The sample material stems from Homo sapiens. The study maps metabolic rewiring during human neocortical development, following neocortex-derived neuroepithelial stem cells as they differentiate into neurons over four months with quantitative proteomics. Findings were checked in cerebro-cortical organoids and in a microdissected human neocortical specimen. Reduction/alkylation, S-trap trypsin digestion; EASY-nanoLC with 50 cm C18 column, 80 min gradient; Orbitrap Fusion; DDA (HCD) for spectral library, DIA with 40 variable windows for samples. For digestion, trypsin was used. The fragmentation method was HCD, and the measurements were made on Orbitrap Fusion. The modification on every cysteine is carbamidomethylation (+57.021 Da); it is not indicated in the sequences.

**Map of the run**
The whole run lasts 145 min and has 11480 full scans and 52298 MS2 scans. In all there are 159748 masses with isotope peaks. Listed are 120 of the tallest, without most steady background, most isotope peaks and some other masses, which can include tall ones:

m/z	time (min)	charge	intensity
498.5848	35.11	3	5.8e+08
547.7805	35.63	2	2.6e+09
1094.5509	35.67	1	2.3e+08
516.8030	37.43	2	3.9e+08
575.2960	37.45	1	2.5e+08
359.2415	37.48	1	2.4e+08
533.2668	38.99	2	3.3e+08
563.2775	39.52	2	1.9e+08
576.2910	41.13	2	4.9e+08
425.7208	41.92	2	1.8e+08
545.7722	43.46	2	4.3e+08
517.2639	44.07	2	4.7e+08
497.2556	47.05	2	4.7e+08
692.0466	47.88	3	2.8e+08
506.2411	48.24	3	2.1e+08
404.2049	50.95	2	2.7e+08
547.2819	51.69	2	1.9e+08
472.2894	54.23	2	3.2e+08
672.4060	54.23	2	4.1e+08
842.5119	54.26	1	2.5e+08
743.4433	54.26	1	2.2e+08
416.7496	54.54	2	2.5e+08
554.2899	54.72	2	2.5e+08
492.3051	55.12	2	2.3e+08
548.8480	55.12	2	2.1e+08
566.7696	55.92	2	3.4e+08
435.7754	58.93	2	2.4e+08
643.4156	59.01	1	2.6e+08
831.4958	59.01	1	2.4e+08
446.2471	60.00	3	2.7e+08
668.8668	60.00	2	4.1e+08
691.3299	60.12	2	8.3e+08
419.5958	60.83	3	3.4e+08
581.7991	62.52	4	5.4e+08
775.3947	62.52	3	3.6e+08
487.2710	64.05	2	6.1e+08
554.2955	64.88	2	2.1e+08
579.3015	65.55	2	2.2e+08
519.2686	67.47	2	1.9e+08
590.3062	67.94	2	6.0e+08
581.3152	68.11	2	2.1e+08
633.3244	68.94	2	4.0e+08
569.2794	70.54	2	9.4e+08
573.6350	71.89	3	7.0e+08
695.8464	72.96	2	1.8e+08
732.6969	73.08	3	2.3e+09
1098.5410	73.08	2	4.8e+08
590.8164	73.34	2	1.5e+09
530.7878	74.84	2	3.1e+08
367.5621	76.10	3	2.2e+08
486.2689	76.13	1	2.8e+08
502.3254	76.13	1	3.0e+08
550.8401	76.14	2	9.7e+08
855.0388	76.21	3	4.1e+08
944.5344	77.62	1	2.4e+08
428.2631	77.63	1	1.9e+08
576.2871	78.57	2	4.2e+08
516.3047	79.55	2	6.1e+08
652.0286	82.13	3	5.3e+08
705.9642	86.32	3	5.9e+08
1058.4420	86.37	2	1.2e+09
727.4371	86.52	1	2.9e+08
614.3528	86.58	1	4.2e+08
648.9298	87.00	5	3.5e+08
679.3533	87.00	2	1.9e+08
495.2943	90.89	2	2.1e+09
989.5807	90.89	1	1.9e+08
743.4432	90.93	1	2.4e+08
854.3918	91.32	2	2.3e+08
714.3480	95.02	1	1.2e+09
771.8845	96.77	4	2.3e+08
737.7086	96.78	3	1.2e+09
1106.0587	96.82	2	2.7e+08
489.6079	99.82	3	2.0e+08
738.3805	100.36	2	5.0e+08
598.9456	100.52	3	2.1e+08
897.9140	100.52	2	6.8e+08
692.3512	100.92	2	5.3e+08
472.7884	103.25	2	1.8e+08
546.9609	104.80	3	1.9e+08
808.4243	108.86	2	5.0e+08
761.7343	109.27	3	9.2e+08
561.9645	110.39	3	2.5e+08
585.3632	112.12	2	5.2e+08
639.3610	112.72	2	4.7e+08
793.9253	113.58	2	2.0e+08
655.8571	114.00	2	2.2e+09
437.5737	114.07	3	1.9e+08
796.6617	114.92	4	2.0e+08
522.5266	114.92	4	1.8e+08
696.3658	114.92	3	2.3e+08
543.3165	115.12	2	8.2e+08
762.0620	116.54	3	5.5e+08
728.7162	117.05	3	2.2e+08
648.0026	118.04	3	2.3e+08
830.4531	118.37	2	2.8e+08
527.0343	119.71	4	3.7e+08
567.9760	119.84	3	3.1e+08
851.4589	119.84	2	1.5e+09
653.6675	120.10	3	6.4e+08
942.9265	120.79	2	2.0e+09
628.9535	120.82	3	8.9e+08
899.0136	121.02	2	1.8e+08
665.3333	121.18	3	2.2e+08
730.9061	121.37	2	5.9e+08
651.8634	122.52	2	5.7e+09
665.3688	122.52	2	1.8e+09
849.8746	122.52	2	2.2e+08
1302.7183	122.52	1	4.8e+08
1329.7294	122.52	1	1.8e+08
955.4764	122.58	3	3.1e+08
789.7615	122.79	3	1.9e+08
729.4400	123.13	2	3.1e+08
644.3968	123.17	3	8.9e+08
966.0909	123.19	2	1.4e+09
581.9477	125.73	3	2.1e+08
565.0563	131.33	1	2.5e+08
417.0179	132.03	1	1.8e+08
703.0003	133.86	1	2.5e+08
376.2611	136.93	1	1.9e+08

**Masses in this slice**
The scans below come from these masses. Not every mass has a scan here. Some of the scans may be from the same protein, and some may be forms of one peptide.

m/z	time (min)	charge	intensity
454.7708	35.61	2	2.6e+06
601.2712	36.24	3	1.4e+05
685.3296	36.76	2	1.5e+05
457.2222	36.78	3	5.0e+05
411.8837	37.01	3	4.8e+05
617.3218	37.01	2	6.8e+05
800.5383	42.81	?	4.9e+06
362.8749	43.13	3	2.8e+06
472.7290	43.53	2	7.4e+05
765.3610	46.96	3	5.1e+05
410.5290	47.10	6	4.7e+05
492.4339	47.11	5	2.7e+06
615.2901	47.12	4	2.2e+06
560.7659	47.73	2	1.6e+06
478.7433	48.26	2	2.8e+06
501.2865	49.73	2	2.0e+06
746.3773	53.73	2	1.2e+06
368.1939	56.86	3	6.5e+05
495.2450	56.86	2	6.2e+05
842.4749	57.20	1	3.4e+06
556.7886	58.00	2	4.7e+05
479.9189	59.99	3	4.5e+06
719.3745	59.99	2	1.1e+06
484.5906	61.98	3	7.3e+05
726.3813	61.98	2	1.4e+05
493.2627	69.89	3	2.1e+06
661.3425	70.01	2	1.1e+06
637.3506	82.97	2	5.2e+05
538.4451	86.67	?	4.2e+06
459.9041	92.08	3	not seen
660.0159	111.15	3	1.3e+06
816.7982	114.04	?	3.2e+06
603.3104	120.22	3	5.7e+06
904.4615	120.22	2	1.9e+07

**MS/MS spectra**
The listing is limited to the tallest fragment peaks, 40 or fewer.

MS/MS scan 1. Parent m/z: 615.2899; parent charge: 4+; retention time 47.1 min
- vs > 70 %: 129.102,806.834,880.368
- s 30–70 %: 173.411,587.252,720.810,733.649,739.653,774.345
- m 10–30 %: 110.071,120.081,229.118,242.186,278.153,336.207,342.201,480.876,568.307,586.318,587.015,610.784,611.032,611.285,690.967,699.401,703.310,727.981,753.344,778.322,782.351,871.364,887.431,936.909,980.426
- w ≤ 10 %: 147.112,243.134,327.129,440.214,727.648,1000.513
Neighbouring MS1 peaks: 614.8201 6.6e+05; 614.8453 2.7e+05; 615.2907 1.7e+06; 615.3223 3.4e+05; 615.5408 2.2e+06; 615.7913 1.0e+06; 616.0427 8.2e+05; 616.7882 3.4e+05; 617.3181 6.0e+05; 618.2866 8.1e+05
Plausible peptides:
1. LKEQSIFGDHRDEEEETHMK | 99%
Annotation:
ion	m/z
y14^2	880.368
y13^2	806.834
y1-18	129.102
y11^2	720.810
y18^3	739.653
y14^3	587.252
y6	774.345
y19^3	782.351
y16^2	980.426
b5	586.318
imm(F)	120.081
y19^4	587.015
precursor-17^4 isotope	611.285
b6	699.401
precursor-18^4	610.784
b2	242.186
y11^3	480.876
precursor-17^4	611.032
y12^2	778.322
y2	278.153
y14-18^2	871.364
y15^2	936.909
imm(H)	110.071
b5-18	568.307
y1	147.112
b9-18	1000.513

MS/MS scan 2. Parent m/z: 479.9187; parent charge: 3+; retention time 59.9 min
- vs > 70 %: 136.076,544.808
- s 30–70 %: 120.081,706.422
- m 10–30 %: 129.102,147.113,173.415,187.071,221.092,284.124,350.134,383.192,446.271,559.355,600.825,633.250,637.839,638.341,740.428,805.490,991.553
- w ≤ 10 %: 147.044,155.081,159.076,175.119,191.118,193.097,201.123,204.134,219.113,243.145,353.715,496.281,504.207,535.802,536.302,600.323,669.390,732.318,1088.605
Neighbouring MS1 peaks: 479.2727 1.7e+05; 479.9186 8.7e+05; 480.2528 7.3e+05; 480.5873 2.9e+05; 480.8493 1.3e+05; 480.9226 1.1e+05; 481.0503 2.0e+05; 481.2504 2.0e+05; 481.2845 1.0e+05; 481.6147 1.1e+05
Plausible peptides:
1. YGEPGEVFINKGK | 99%
Annotation:
ion	m/z
y10^2	544.808
imm(Y)	136.076
y6	706.422
imm(F)	120.081
b2	221.092
y5	559.355
internal-GEP	284.124
y4	446.271
y1-18	129.102
b6	633.250
y12^2 isotope	638.341
y7	805.490
y9	991.553
internal-GE	187.071
y12^2	637.839
b3	350.134
internal-PGEV	383.192
y11-18^2 isotope	600.825
y1	147.113
y11-18^2	600.323
a2	193.097
y10	1088.605
y2	204.134
internal-PG	155.081
b7	732.318
y6^2	353.715
internal-GE-28	159.076
y10-18^2 isotope	536.302
y10-18^2	535.802
y9^2	496.281
b5	504.207
internal-NK	243.145

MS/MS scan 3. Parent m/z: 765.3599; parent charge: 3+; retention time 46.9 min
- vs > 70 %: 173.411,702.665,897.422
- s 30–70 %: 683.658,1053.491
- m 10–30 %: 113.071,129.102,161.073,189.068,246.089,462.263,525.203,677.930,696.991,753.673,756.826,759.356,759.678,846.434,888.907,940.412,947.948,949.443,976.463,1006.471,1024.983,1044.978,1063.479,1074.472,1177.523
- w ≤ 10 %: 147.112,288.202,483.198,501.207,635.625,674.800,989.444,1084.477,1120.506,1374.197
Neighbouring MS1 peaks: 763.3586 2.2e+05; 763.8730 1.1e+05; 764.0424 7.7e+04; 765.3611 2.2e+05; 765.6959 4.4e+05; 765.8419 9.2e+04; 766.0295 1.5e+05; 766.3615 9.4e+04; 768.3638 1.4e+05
Plausible peptides:
1. GMGPGTPAGYGRGR(me)EEYEGPNK | 10%
2. GMGPGTPAGYGR(me)GREEYEGPNK | 10%
3. GMGPGTPAGYGRGRE(me)EYEGPNK | 5%
4. GMGPGTPAGYGRGREE(me)YEGPNK | 5%
These differ only in where the modification sits.
Annotation (first sequence):
ion	m/z
y16^2	897.422
y20^3	702.665
y20^2	1053.491
y19^3	683.658
y16-17^2	888.907
precursor-17^3	759.678
y19^2	1024.983
a2	161.073
precursor-18^3	759.356
b18^2	940.412
b21^2	1074.472
b2	189.068
y18^2	976.463
y17^2	947.948
y20-17^2	1044.978
y1-18	129.102
b3	246.089
y1	147.112
b6-18	483.198
b6	501.207
b12-18	1084.477

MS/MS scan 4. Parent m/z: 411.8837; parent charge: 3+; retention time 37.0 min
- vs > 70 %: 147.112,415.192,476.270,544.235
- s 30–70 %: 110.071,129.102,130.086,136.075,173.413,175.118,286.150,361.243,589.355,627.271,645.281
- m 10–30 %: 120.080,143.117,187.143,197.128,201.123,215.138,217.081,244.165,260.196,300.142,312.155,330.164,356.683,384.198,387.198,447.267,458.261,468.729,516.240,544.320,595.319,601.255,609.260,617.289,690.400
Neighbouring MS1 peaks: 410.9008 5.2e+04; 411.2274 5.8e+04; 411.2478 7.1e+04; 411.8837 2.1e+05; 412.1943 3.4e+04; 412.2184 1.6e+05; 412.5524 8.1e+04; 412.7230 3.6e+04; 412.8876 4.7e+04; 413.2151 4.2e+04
Plausible peptides:
1. REEETLDTIK | 99%
Annotation:
ion	m/z
b4	544.235
y4	476.270
b3	415.192
y1	147.112
y1-18	129.102
y5	589.355
b5	645.281
b5-18	627.271
y1-17	130.086
b2	286.150
y3	361.243
y2	260.196
a4	516.240
internal-TL-28	187.143
a5	617.289
a3	387.198
y4-18	458.261
internal-TL-18	197.128
internal-TL	215.138
y6	690.400
internal-TLD-18	312.155
internal-TLD	330.164
internal-DT	217.081

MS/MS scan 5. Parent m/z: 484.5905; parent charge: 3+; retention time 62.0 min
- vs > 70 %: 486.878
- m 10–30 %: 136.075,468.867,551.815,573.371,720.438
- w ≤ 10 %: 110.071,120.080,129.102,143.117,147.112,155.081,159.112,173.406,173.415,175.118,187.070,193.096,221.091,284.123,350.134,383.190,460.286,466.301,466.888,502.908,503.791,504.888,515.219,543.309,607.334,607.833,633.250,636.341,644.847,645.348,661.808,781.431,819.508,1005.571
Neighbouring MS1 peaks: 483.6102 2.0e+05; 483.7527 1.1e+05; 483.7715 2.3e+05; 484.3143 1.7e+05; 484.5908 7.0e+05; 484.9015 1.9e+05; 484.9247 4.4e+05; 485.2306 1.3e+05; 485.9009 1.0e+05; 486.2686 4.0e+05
Against scan 2, this peptide measures about 14.02 Da heavier. The peaks in common include scan 2's b2, b3, b6 and y1. Shifted by that mass: scan 2's y4 to 460.286, y5 to 573.371, y6 to 720.438, y7 to 819.508, y9 to 1005.571.
Plausible peptides:
1. YGEPGEVFINK(me)GK | 85%
Annotation:
ion	m/z
y10^2	551.815
imm(Y)	136.075
y6	720.438
y5	573.371
b2	221.091
y1-18	129.102
imm(F)	120.080
y12^2 isotope	645.348
internal-GEP	284.123
y12^2	644.847
y4	460.286
y7	819.508
y1	147.112
b3	350.134
b6	633.250
y11-18^2 isotope	607.833
y9	1005.571
internal-PGEV	383.190
a2	193.096
y11-18^2	607.334

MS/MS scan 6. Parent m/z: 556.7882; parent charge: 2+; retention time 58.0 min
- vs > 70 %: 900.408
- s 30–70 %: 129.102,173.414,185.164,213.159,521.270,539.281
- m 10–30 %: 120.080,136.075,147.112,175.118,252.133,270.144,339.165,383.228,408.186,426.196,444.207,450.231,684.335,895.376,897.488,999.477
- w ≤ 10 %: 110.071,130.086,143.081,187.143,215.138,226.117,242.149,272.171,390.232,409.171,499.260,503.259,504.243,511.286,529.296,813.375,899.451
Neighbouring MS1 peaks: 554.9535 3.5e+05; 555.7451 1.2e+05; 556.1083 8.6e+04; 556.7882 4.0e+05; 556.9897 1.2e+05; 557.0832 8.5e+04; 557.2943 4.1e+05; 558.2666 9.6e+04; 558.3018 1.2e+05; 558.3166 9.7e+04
Plausible peptides:
1. LVSEYMSK(fo)K | 85%
Annotation:
ion	m/z
y7	900.408
a2	185.164
y4	521.270
b2	213.159
y1-18	129.102
imm(Y)	136.075
y5	684.335
y8	999.477
y4-18^2	252.133
y1	147.112
y3	390.232
y4-18	503.259
y6	813.375
y4-17	504.243
y1-17	130.086

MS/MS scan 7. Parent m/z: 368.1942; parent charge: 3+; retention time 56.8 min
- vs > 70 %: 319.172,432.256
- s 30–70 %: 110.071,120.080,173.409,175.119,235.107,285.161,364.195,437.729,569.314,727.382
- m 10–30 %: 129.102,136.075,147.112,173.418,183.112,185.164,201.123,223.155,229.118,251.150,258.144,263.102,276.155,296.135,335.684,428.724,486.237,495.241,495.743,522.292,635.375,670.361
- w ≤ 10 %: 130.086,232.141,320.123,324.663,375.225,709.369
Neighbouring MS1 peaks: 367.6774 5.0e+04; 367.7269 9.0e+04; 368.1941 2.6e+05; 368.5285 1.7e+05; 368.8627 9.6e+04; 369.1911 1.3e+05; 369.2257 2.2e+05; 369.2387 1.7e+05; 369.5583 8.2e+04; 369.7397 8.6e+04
Plausible peptides:
1. IDFGTHISGR | 99%
Annotation:
ion	m/z
y4	432.256
y3	319.172
internal-DF-28	235.107
y7	727.382
y5^2	285.161
imm(F)	120.080
y5	569.314
imm(H)	110.071
y7^2	364.195
y8^2	437.729
y1	175.119
y9^2 isotope	495.743
y9^2	495.241
a2	201.123
y6	670.361
internal-DF	263.102
y6^2	335.684
b2	229.118
internal-GTH	296.135
y9-18^2	486.237
y5-18^2	276.155
internal-HI-28	223.155
internal-ISG	258.144
internal-HI	251.150
y8-18^2	428.724
internal-DFG	320.123
y7-18	709.369
y2	232.141

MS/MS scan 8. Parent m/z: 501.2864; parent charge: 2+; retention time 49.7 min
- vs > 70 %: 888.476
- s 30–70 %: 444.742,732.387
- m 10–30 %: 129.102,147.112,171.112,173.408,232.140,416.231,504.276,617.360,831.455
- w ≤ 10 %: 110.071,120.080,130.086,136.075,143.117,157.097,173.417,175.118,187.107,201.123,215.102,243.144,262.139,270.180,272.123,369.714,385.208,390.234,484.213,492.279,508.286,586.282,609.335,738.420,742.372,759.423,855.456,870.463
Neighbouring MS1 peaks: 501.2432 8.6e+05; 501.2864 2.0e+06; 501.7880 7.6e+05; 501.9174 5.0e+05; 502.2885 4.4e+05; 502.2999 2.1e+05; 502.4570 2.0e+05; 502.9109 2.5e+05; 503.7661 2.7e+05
Plausible peptides:
1. IGVDINKDK | 99%
Annotation:
ion	m/z
y8	888.476
y6	732.387
y8^2	444.742
y7	831.455
b2	171.112
y7^2	416.231
y5	617.360
y1-18	129.102
y4	504.276
y1	147.112
b4	385.208
y1-17	130.086
a2	143.117
precursor-18^2	492.279
y3	390.234
y8-18	870.463
internal-VD-28	187.107
b8	855.456
internal-GVD	272.123
b3	270.180
internal-VD	215.102
y2	262.139
internal-NK	243.144
internal-GV	157.097

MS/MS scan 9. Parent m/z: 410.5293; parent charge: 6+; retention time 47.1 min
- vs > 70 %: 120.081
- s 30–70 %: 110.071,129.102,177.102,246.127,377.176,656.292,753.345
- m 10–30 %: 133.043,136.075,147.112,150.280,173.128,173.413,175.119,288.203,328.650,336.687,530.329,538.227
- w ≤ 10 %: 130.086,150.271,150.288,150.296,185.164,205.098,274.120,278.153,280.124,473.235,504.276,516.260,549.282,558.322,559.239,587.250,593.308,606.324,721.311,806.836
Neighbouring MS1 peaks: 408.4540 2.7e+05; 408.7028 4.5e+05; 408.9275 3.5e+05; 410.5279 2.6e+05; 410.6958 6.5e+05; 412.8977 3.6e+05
The same neutral mass as scan 1, in a different charge state and at about the same time. Shared peaks include scan 1's y1, y2, y13^2 and y14^3.
Plausible peptides:
1. LKEQSIFGDHRDEEEETHMK | 90%
Annotation:
ion	m/z
imm(F)	120.081
y1-18	129.102
imm(H)	110.071
y1	147.112
y13^3	538.227
y1-17	130.086
y2	278.153
internal-KEQS	473.235
y14^3	587.250
y4	516.260
y13^2	806.836

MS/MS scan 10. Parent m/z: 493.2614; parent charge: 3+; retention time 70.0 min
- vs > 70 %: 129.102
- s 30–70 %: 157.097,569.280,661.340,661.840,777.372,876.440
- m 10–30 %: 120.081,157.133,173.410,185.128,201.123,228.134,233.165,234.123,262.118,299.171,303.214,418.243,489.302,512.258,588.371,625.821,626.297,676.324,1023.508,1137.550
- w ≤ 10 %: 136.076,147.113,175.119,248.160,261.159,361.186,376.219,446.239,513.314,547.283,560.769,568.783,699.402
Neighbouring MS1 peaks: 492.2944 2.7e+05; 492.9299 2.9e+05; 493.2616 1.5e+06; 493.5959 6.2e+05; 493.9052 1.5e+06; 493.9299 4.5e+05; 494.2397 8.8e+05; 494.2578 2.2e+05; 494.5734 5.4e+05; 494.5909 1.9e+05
Plausible peptides:
1. GVAINFVTEEDKR | 99%
Annotation:
ion	m/z
a2	129.102
y6	777.372
y11^2 isotope	661.840
y7	876.440
y9^2	569.280
y11^2	661.340
b2	157.097
internal-AI-28	157.133
y2	303.214
b3	228.134
imm(F)	120.081
y8	1023.508
y9	1137.550
y10^2	625.821
internal-AIN	299.171
internal-NF-28	234.123
internal-VT	201.123
y5	676.324
internal-NF	262.118
internal-AI	185.128
y3	418.243
y8^2	512.258
y1	175.119
internal-AINF	446.239
y4	547.283
internal-NFV	361.186
y9-17^2	560.769

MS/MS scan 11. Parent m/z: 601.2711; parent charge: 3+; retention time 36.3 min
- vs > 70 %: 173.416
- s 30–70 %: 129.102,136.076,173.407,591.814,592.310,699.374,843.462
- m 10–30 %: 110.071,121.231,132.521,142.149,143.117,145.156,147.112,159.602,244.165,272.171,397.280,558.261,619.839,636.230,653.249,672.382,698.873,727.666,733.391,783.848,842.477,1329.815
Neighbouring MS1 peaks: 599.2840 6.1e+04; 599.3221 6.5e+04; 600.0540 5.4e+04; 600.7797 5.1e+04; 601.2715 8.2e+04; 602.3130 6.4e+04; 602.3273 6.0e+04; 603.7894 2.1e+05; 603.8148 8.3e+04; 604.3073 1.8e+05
Plausible peptides: none found

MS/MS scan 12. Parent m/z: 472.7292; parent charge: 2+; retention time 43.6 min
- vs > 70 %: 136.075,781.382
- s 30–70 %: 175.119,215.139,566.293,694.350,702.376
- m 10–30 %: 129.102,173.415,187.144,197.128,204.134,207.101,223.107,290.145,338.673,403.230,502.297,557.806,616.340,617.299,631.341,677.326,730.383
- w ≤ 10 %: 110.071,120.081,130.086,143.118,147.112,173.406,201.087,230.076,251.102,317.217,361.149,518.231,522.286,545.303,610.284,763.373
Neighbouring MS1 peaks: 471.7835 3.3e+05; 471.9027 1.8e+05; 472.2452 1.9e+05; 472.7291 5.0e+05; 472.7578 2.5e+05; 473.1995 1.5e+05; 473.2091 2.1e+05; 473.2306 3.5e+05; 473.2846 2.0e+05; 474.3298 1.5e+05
Plausible peptides:
1. YSQYLDR | 99%
Annotation:
ion	m/z
imm(Y)	136.075
y6	781.382
y4	566.293
y5	694.350
y1	175.119
a2	223.107
y3	403.230
y5-17	677.326
y2	290.145
y5-18^2	338.673
b2	251.102
y6-18	763.373
b3-18	361.149

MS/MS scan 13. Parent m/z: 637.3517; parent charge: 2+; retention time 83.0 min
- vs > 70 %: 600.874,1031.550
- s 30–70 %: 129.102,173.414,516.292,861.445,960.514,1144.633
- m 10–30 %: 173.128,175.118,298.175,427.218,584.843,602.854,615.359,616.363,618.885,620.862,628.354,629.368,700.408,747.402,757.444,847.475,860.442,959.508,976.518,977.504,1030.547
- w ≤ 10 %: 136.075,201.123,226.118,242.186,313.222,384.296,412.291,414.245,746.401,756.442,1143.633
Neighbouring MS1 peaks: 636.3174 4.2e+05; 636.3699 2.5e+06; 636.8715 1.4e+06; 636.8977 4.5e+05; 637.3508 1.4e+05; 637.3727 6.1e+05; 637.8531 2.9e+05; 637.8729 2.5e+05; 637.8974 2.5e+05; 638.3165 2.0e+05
Plausible peptides:
1. (fo)-GIVEFASKPAAR | 55%
Annotation:
ion	m/z
b8	860.442
y8	847.475
y7	700.408
y9	976.518
b3	298.175
y6	629.368
b4	427.218
y1	175.118
y4	414.245

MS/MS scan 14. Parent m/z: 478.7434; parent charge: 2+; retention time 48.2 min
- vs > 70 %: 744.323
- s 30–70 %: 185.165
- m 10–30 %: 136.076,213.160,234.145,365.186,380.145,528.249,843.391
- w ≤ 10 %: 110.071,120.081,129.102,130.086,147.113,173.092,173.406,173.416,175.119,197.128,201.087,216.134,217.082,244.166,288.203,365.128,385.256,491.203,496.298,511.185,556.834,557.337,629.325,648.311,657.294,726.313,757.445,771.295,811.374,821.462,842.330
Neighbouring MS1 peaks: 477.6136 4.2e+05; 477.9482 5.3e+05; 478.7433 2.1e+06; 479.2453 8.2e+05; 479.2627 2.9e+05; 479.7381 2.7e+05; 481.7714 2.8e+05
Compared with scan 6, the neutral mass is about 156.09 Da lighter. The peaks in common include scan 6's b2 and y1. Moved by the same mass: scan 6's y3 to 234.145 (y2 here), y4 to 365.186 (y3 here), y5 to 528.249 (y4 here), y6 to 657.294 (y5 here), y7 to 744.323 (y6 here).
Plausible peptides:
1. LVSEYMSK | 99%
Annotation:
ion	m/z
y6	744.323
a2	185.165
y7	843.391
b2	213.160
internal-SEY	380.145
y2	234.145
y4	528.249
y3	365.186
imm(Y)	136.076
y1-18	129.102
y1	147.113
internal-SE	217.082
y5	657.294
y6-18	726.313
internal-SEYM	511.185
y2-18	216.134
y1-17	130.086

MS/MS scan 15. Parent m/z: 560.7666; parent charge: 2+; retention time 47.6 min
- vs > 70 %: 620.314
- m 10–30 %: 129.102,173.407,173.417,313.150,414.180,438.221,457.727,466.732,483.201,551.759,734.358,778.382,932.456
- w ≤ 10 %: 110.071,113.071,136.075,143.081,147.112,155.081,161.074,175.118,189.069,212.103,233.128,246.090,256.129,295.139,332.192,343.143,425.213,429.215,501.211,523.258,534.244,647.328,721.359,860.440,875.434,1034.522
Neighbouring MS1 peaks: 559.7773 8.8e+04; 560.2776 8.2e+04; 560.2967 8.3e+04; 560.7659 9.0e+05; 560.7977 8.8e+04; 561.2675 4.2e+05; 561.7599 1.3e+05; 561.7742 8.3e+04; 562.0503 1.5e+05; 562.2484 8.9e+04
Plausible peptides:
1. GMGPGTPAGYGR | 99%
Annotation:
ion	m/z
y6	620.314
y9^2	438.221
y10^2	466.732
precursor-18^2	551.759
y10	932.456
y10-18^2	457.727
internal-GPGT	313.150
y8	778.382
b6-18	483.201
y9	875.434
b4	343.143
b6	501.211
y7	721.359
imm(Y)	136.075
a2	161.074
y9-18^2	429.215
y1	175.118
internal-GP	155.081
internal-GPG	212.103
internal-PGT	256.129
y5	523.258
b2	189.069
b3	246.090

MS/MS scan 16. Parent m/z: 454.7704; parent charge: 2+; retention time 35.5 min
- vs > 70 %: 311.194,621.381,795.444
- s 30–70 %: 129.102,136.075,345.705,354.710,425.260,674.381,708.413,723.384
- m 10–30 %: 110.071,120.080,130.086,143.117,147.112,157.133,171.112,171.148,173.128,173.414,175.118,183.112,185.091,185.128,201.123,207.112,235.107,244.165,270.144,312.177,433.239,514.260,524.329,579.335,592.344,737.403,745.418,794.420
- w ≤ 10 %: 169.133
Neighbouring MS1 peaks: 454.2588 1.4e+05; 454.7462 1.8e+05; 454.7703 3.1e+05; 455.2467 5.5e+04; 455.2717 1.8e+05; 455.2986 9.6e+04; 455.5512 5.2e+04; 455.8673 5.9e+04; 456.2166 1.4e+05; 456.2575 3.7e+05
Plausible peptides:
1. LSSPVLHR | 98%
Annotation:
ion	m/z
y5	621.381
y7	795.444
y5^2	311.194
y6	708.413
y6^2	354.710
y3	425.260
y6-18^2	345.705
b2-18	183.112
a2	173.128
y1	175.118
b2	201.123
y4	524.329
b3-18	270.144
imm(H)	110.071
y2	312.177
internal-SP	185.091

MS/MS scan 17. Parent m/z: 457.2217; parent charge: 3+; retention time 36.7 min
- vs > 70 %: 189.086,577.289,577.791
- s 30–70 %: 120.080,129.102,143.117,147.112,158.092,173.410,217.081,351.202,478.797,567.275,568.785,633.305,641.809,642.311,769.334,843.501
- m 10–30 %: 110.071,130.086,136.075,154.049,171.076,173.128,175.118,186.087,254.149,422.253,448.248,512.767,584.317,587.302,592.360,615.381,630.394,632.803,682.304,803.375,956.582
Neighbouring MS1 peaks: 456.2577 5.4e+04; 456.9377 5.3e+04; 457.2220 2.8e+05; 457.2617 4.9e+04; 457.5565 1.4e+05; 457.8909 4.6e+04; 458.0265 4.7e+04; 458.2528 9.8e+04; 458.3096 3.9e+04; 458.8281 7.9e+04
Plausible peptides:
1. SEEK(me)ISDSEGFK | 85%
Annotation:
ion	m/z
y10^2 isotope	577.791
y10^2	577.289
a2	189.086
y1	147.112
y1-18	129.102
y7	769.334
y11^2 isotope	642.311
y11^2	641.809
y5	567.275
imm(F)	120.080
b2	217.081
y3	351.202
y11-18^2 isotope	633.305
y11-18^2	632.803
y1-17	130.086
y6	682.304
y9^2	512.767
b7	803.375

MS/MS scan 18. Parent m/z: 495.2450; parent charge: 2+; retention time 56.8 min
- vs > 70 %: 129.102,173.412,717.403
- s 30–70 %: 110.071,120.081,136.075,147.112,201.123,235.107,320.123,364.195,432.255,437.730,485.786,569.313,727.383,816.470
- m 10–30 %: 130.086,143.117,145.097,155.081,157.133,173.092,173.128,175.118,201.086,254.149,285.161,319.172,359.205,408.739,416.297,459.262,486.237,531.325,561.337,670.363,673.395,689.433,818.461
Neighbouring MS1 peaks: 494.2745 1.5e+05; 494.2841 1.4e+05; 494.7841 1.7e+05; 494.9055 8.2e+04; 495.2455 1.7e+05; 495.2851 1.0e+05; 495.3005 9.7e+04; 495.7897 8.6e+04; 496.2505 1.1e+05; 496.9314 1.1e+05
Relative to scan 7, this peptide measures about 113.09 Da lighter. The two peak together, so the shorter may have broken off the longer in the ion source. Recurring here: scan 7's y3, y4, y5, y5^2, y6, y7, y7^2 and y8^2.
Plausible peptides:
1. DFGTHISGR | 99%
Annotation:
ion	m/z
a2	235.107
y7	727.383
y5	569.313
y7^2	364.195
y8^2	437.730
imm(F)	120.081
b3	320.123
y4	432.255
imm(H)	110.071
y5^2	285.161
y3	319.172
y1	175.118
precursor-18^2	486.237
y6	670.363

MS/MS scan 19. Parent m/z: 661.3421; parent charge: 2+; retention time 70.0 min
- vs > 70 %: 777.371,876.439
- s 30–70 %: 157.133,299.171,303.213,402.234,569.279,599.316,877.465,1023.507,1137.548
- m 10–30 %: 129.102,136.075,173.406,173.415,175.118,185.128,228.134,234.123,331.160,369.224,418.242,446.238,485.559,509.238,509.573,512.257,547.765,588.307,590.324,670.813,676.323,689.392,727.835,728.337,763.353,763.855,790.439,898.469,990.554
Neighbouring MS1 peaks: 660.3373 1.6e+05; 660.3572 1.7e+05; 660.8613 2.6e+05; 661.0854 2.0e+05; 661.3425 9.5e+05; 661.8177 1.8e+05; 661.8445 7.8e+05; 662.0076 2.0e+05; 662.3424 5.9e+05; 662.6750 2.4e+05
Relative to scan 10, the neutral mass is about 156.09 Da lighter. The peaks in common include scan 10's y3, y5, y6, y7, y8, y8^2, y9 and y9^2.
Plausible peptides:
1. AINFVTEEDKR | 99%
Annotation:
ion	m/z
y6	777.371
y7	876.439
y9^2	569.279
y9	1137.548
b3	299.171
a2	157.133
y8	1023.507
y2	303.213
b2	185.128
b4	446.238
y3	418.242
y5	676.323
y1	175.118
internal-IN	228.134
y8^2	512.257

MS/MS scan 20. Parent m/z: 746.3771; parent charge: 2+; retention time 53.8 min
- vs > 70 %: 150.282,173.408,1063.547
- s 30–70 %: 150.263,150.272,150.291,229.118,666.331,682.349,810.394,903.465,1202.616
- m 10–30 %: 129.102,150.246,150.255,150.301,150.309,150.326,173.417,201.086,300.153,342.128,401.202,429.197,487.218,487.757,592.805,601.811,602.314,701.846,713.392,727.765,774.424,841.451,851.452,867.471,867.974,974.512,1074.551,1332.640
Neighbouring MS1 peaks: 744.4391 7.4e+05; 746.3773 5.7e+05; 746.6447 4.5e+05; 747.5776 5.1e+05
Plausible peptides:
1. LDAEPRPPPTQEAA | 99%
Annotation:
ion	m/z
y10	1063.547
b6	682.349
y8	810.394
b12^2	666.331
b11	1202.616
b2	229.118
b4	429.197
b10	1074.551
b3	300.153
b13^2	701.846
a4	401.202
b11^2	601.811
b11-18^2	592.805

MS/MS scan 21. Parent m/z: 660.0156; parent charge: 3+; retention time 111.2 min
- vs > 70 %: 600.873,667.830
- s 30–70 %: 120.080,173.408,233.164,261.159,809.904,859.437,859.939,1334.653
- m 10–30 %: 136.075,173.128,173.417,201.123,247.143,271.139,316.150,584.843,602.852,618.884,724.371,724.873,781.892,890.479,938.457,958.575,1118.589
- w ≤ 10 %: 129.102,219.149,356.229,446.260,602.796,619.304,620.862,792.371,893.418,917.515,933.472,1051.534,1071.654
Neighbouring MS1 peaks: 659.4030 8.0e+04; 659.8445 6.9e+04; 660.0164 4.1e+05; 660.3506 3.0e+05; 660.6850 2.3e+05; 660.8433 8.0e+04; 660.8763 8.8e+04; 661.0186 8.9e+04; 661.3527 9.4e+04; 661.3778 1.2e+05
Plausible peptides: no confident match

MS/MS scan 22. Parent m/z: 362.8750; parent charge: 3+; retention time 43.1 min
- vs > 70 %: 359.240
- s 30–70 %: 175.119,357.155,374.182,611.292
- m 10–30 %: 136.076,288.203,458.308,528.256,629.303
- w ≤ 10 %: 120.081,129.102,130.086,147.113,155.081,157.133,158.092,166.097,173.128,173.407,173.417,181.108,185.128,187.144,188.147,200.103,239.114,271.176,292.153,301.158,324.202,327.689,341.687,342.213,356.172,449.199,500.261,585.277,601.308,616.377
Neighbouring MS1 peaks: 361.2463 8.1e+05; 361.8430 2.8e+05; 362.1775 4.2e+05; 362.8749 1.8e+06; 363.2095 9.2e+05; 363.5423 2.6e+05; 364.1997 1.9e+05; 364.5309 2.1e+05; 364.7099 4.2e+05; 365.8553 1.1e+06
Plausible peptides:
1. YHQVSLLAR | 20%
2. AQGKNVEAIR at M+1 | 10%
3. YHQVSLALR | 10%
Annotation (first sequence):
ion	m/z
y3	359.240
y1	175.119
b4	528.256
imm(Y)	136.076
y5-18^2	271.176
y1-17	158.092
y3-17	342.213
b6-17^2	356.172
a4	500.261

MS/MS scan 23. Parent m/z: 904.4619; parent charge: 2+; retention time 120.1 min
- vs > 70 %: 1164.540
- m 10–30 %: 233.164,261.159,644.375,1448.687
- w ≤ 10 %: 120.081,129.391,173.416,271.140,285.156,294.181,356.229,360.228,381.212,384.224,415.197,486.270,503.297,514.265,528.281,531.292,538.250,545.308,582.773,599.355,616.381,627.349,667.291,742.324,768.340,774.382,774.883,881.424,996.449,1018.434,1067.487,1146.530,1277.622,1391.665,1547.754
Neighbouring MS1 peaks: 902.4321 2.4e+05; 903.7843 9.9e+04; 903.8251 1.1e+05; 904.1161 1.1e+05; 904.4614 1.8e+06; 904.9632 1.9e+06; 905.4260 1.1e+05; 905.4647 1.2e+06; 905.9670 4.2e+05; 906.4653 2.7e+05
Plausible peptides:
1. LFVGNLPADITEDEFK | 99%
Annotation:
ion	m/z
y10	1164.540
b2	261.159
y13	1448.687
a2	233.164
b6	644.375
y11	1277.622
b5-17	514.265
internal-VGN	271.140
b6-17	627.349
y6	768.340
b5	531.292
y14	1547.754
y12	1391.665
a6	616.381
imm(F)	120.081
internal-VGNL	384.224
y7	881.424
y9	1067.487
y8	996.449
y10^2	582.773
b3	360.228
y4	538.250
y10-18	1146.530
internal-GNL	285.156
y2	294.181
a5	503.297
y14^2 isotope	774.883
y14^2	774.382
y5	667.291

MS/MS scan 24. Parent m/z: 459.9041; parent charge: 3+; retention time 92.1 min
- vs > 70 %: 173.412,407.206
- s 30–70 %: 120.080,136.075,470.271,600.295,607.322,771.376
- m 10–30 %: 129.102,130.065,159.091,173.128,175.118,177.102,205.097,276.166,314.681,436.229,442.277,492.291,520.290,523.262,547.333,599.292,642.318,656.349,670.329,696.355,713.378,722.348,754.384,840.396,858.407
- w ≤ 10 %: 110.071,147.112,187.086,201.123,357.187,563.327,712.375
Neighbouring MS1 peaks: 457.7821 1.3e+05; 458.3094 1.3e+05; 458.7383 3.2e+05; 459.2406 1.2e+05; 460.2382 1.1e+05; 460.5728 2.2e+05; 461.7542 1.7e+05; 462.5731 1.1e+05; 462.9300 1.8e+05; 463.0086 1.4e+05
Plausible peptides:
1. ARELWDSIMTR | 99%
Annotation:
ion	m/z
y3	407.206
b4	470.271
y5	607.322
b6	771.376
y6	722.348
imm(W)	159.091
b7	858.407
y1	175.118
y4	520.290
y2	276.166
b5	656.349
b7-18	840.396
internal-SI-28	173.128
a4	442.277
b3	357.187
internal-SI	201.123

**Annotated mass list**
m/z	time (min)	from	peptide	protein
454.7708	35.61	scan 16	LSSPVLHR	DBN1
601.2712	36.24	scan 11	unlabelled	-
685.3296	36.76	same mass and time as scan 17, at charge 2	SEEK(me)ISDSEGFK	SFPQ
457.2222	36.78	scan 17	SEEK(me)ISDSEGFK	SFPQ
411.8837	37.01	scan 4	REEETLDTIK	DDX19A (or a close relative)
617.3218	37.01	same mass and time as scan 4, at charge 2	REEETLDTIK	DDX19A (or a close relative)
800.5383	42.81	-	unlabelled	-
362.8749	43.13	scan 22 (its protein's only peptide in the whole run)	YHQVSLLAR (only a guess)	LIPH, if the peptide is right (rests on one peptide)
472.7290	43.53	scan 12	YSQYLDR	SART3
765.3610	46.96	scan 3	GMGPGTPAGYGRGR(me)EEYEGPNK (only a guess)	SFPQ, if the peptide is right
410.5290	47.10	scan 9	LKEQSIFGDHRDEEEETHMK	DBN1
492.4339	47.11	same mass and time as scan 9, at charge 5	LKEQSIFGDHRDEEEETHMK	DBN1
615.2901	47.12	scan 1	LKEQSIFGDHRDEEEETHMK	DBN1
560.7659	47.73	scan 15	GMGPGTPAGYGR	SFPQ
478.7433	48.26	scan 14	LVSEYMSK	ADH5
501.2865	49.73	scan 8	IGVDINKDK	ADH5
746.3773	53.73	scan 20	LDAEPRPPPTQEAA	FARSA
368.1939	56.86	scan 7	IDFGTHISGR	METAP2
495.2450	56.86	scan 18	DFGTHISGR	METAP2
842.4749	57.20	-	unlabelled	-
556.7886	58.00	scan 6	LVSEYMSK(fo)K	ADH5
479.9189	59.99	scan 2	YGEPGEVFINKGK	SFPQ
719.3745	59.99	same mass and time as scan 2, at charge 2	YGEPGEVFINKGK	SFPQ
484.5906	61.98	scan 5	YGEPGEVFINK(me)GK	SFPQ
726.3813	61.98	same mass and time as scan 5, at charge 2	YGEPGEVFINK(me)GK	SFPQ
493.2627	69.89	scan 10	GVAINFVTEEDKR	EIF4A2
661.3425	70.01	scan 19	AINFVTEEDKR	EIF4A2
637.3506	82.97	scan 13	(fo)-GIVEFASKPAAR (uncertain)	SFPQ, if the peptide is right
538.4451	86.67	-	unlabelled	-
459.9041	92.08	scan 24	ARELWDSIMTR	SART3
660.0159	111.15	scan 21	unlabelled	-
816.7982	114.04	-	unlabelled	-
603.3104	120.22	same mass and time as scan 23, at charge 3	LFVGNLPADITEDEFK	SFPQ
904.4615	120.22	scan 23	LFVGNLPADITEDEFK	SFPQ

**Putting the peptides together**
- Scans 1, 9 and 16: 2 peptides of Drebrin (DBN1, Q16643). These scans cover residues 140-147 and 251-270 of its 649 residues.
- Scans 2, 5, 15, 17 and 23: 4 peptides of Splicing factor, proline- and glutamine-rich (SFPQ, P23246). These scans cover residues 268-279, 299-314, 320-332 and 682-693 of its 707 residues. Scans 3 and 13 may belong here too.
- Scans 6, 8 and 14: 3 peptides of Alcohol dehydrogenase class-3 (ADH5, P11766). These scans cover residues 220-228 and 331-339 of its 374 residues.
- Scans 7 and 18: 2 peptides of Methionine aminopeptidase 2 (METAP2, P50579). These scans cover residues 250-259 of its 478 residues.
- Scans 10 and 19: 2 peptides of Eukaryotic initiation factor 4A-II (EIF4A2, Q14240). These scans cover residues 371-383 of its 407 residues.
- Scans 12 and 24: 2 peptides of Spliceosome associated factor 3, U4/U6 recycling protein (SART3, Q15020). These scans cover residues 350-356 and 492-502 of its 963 residues.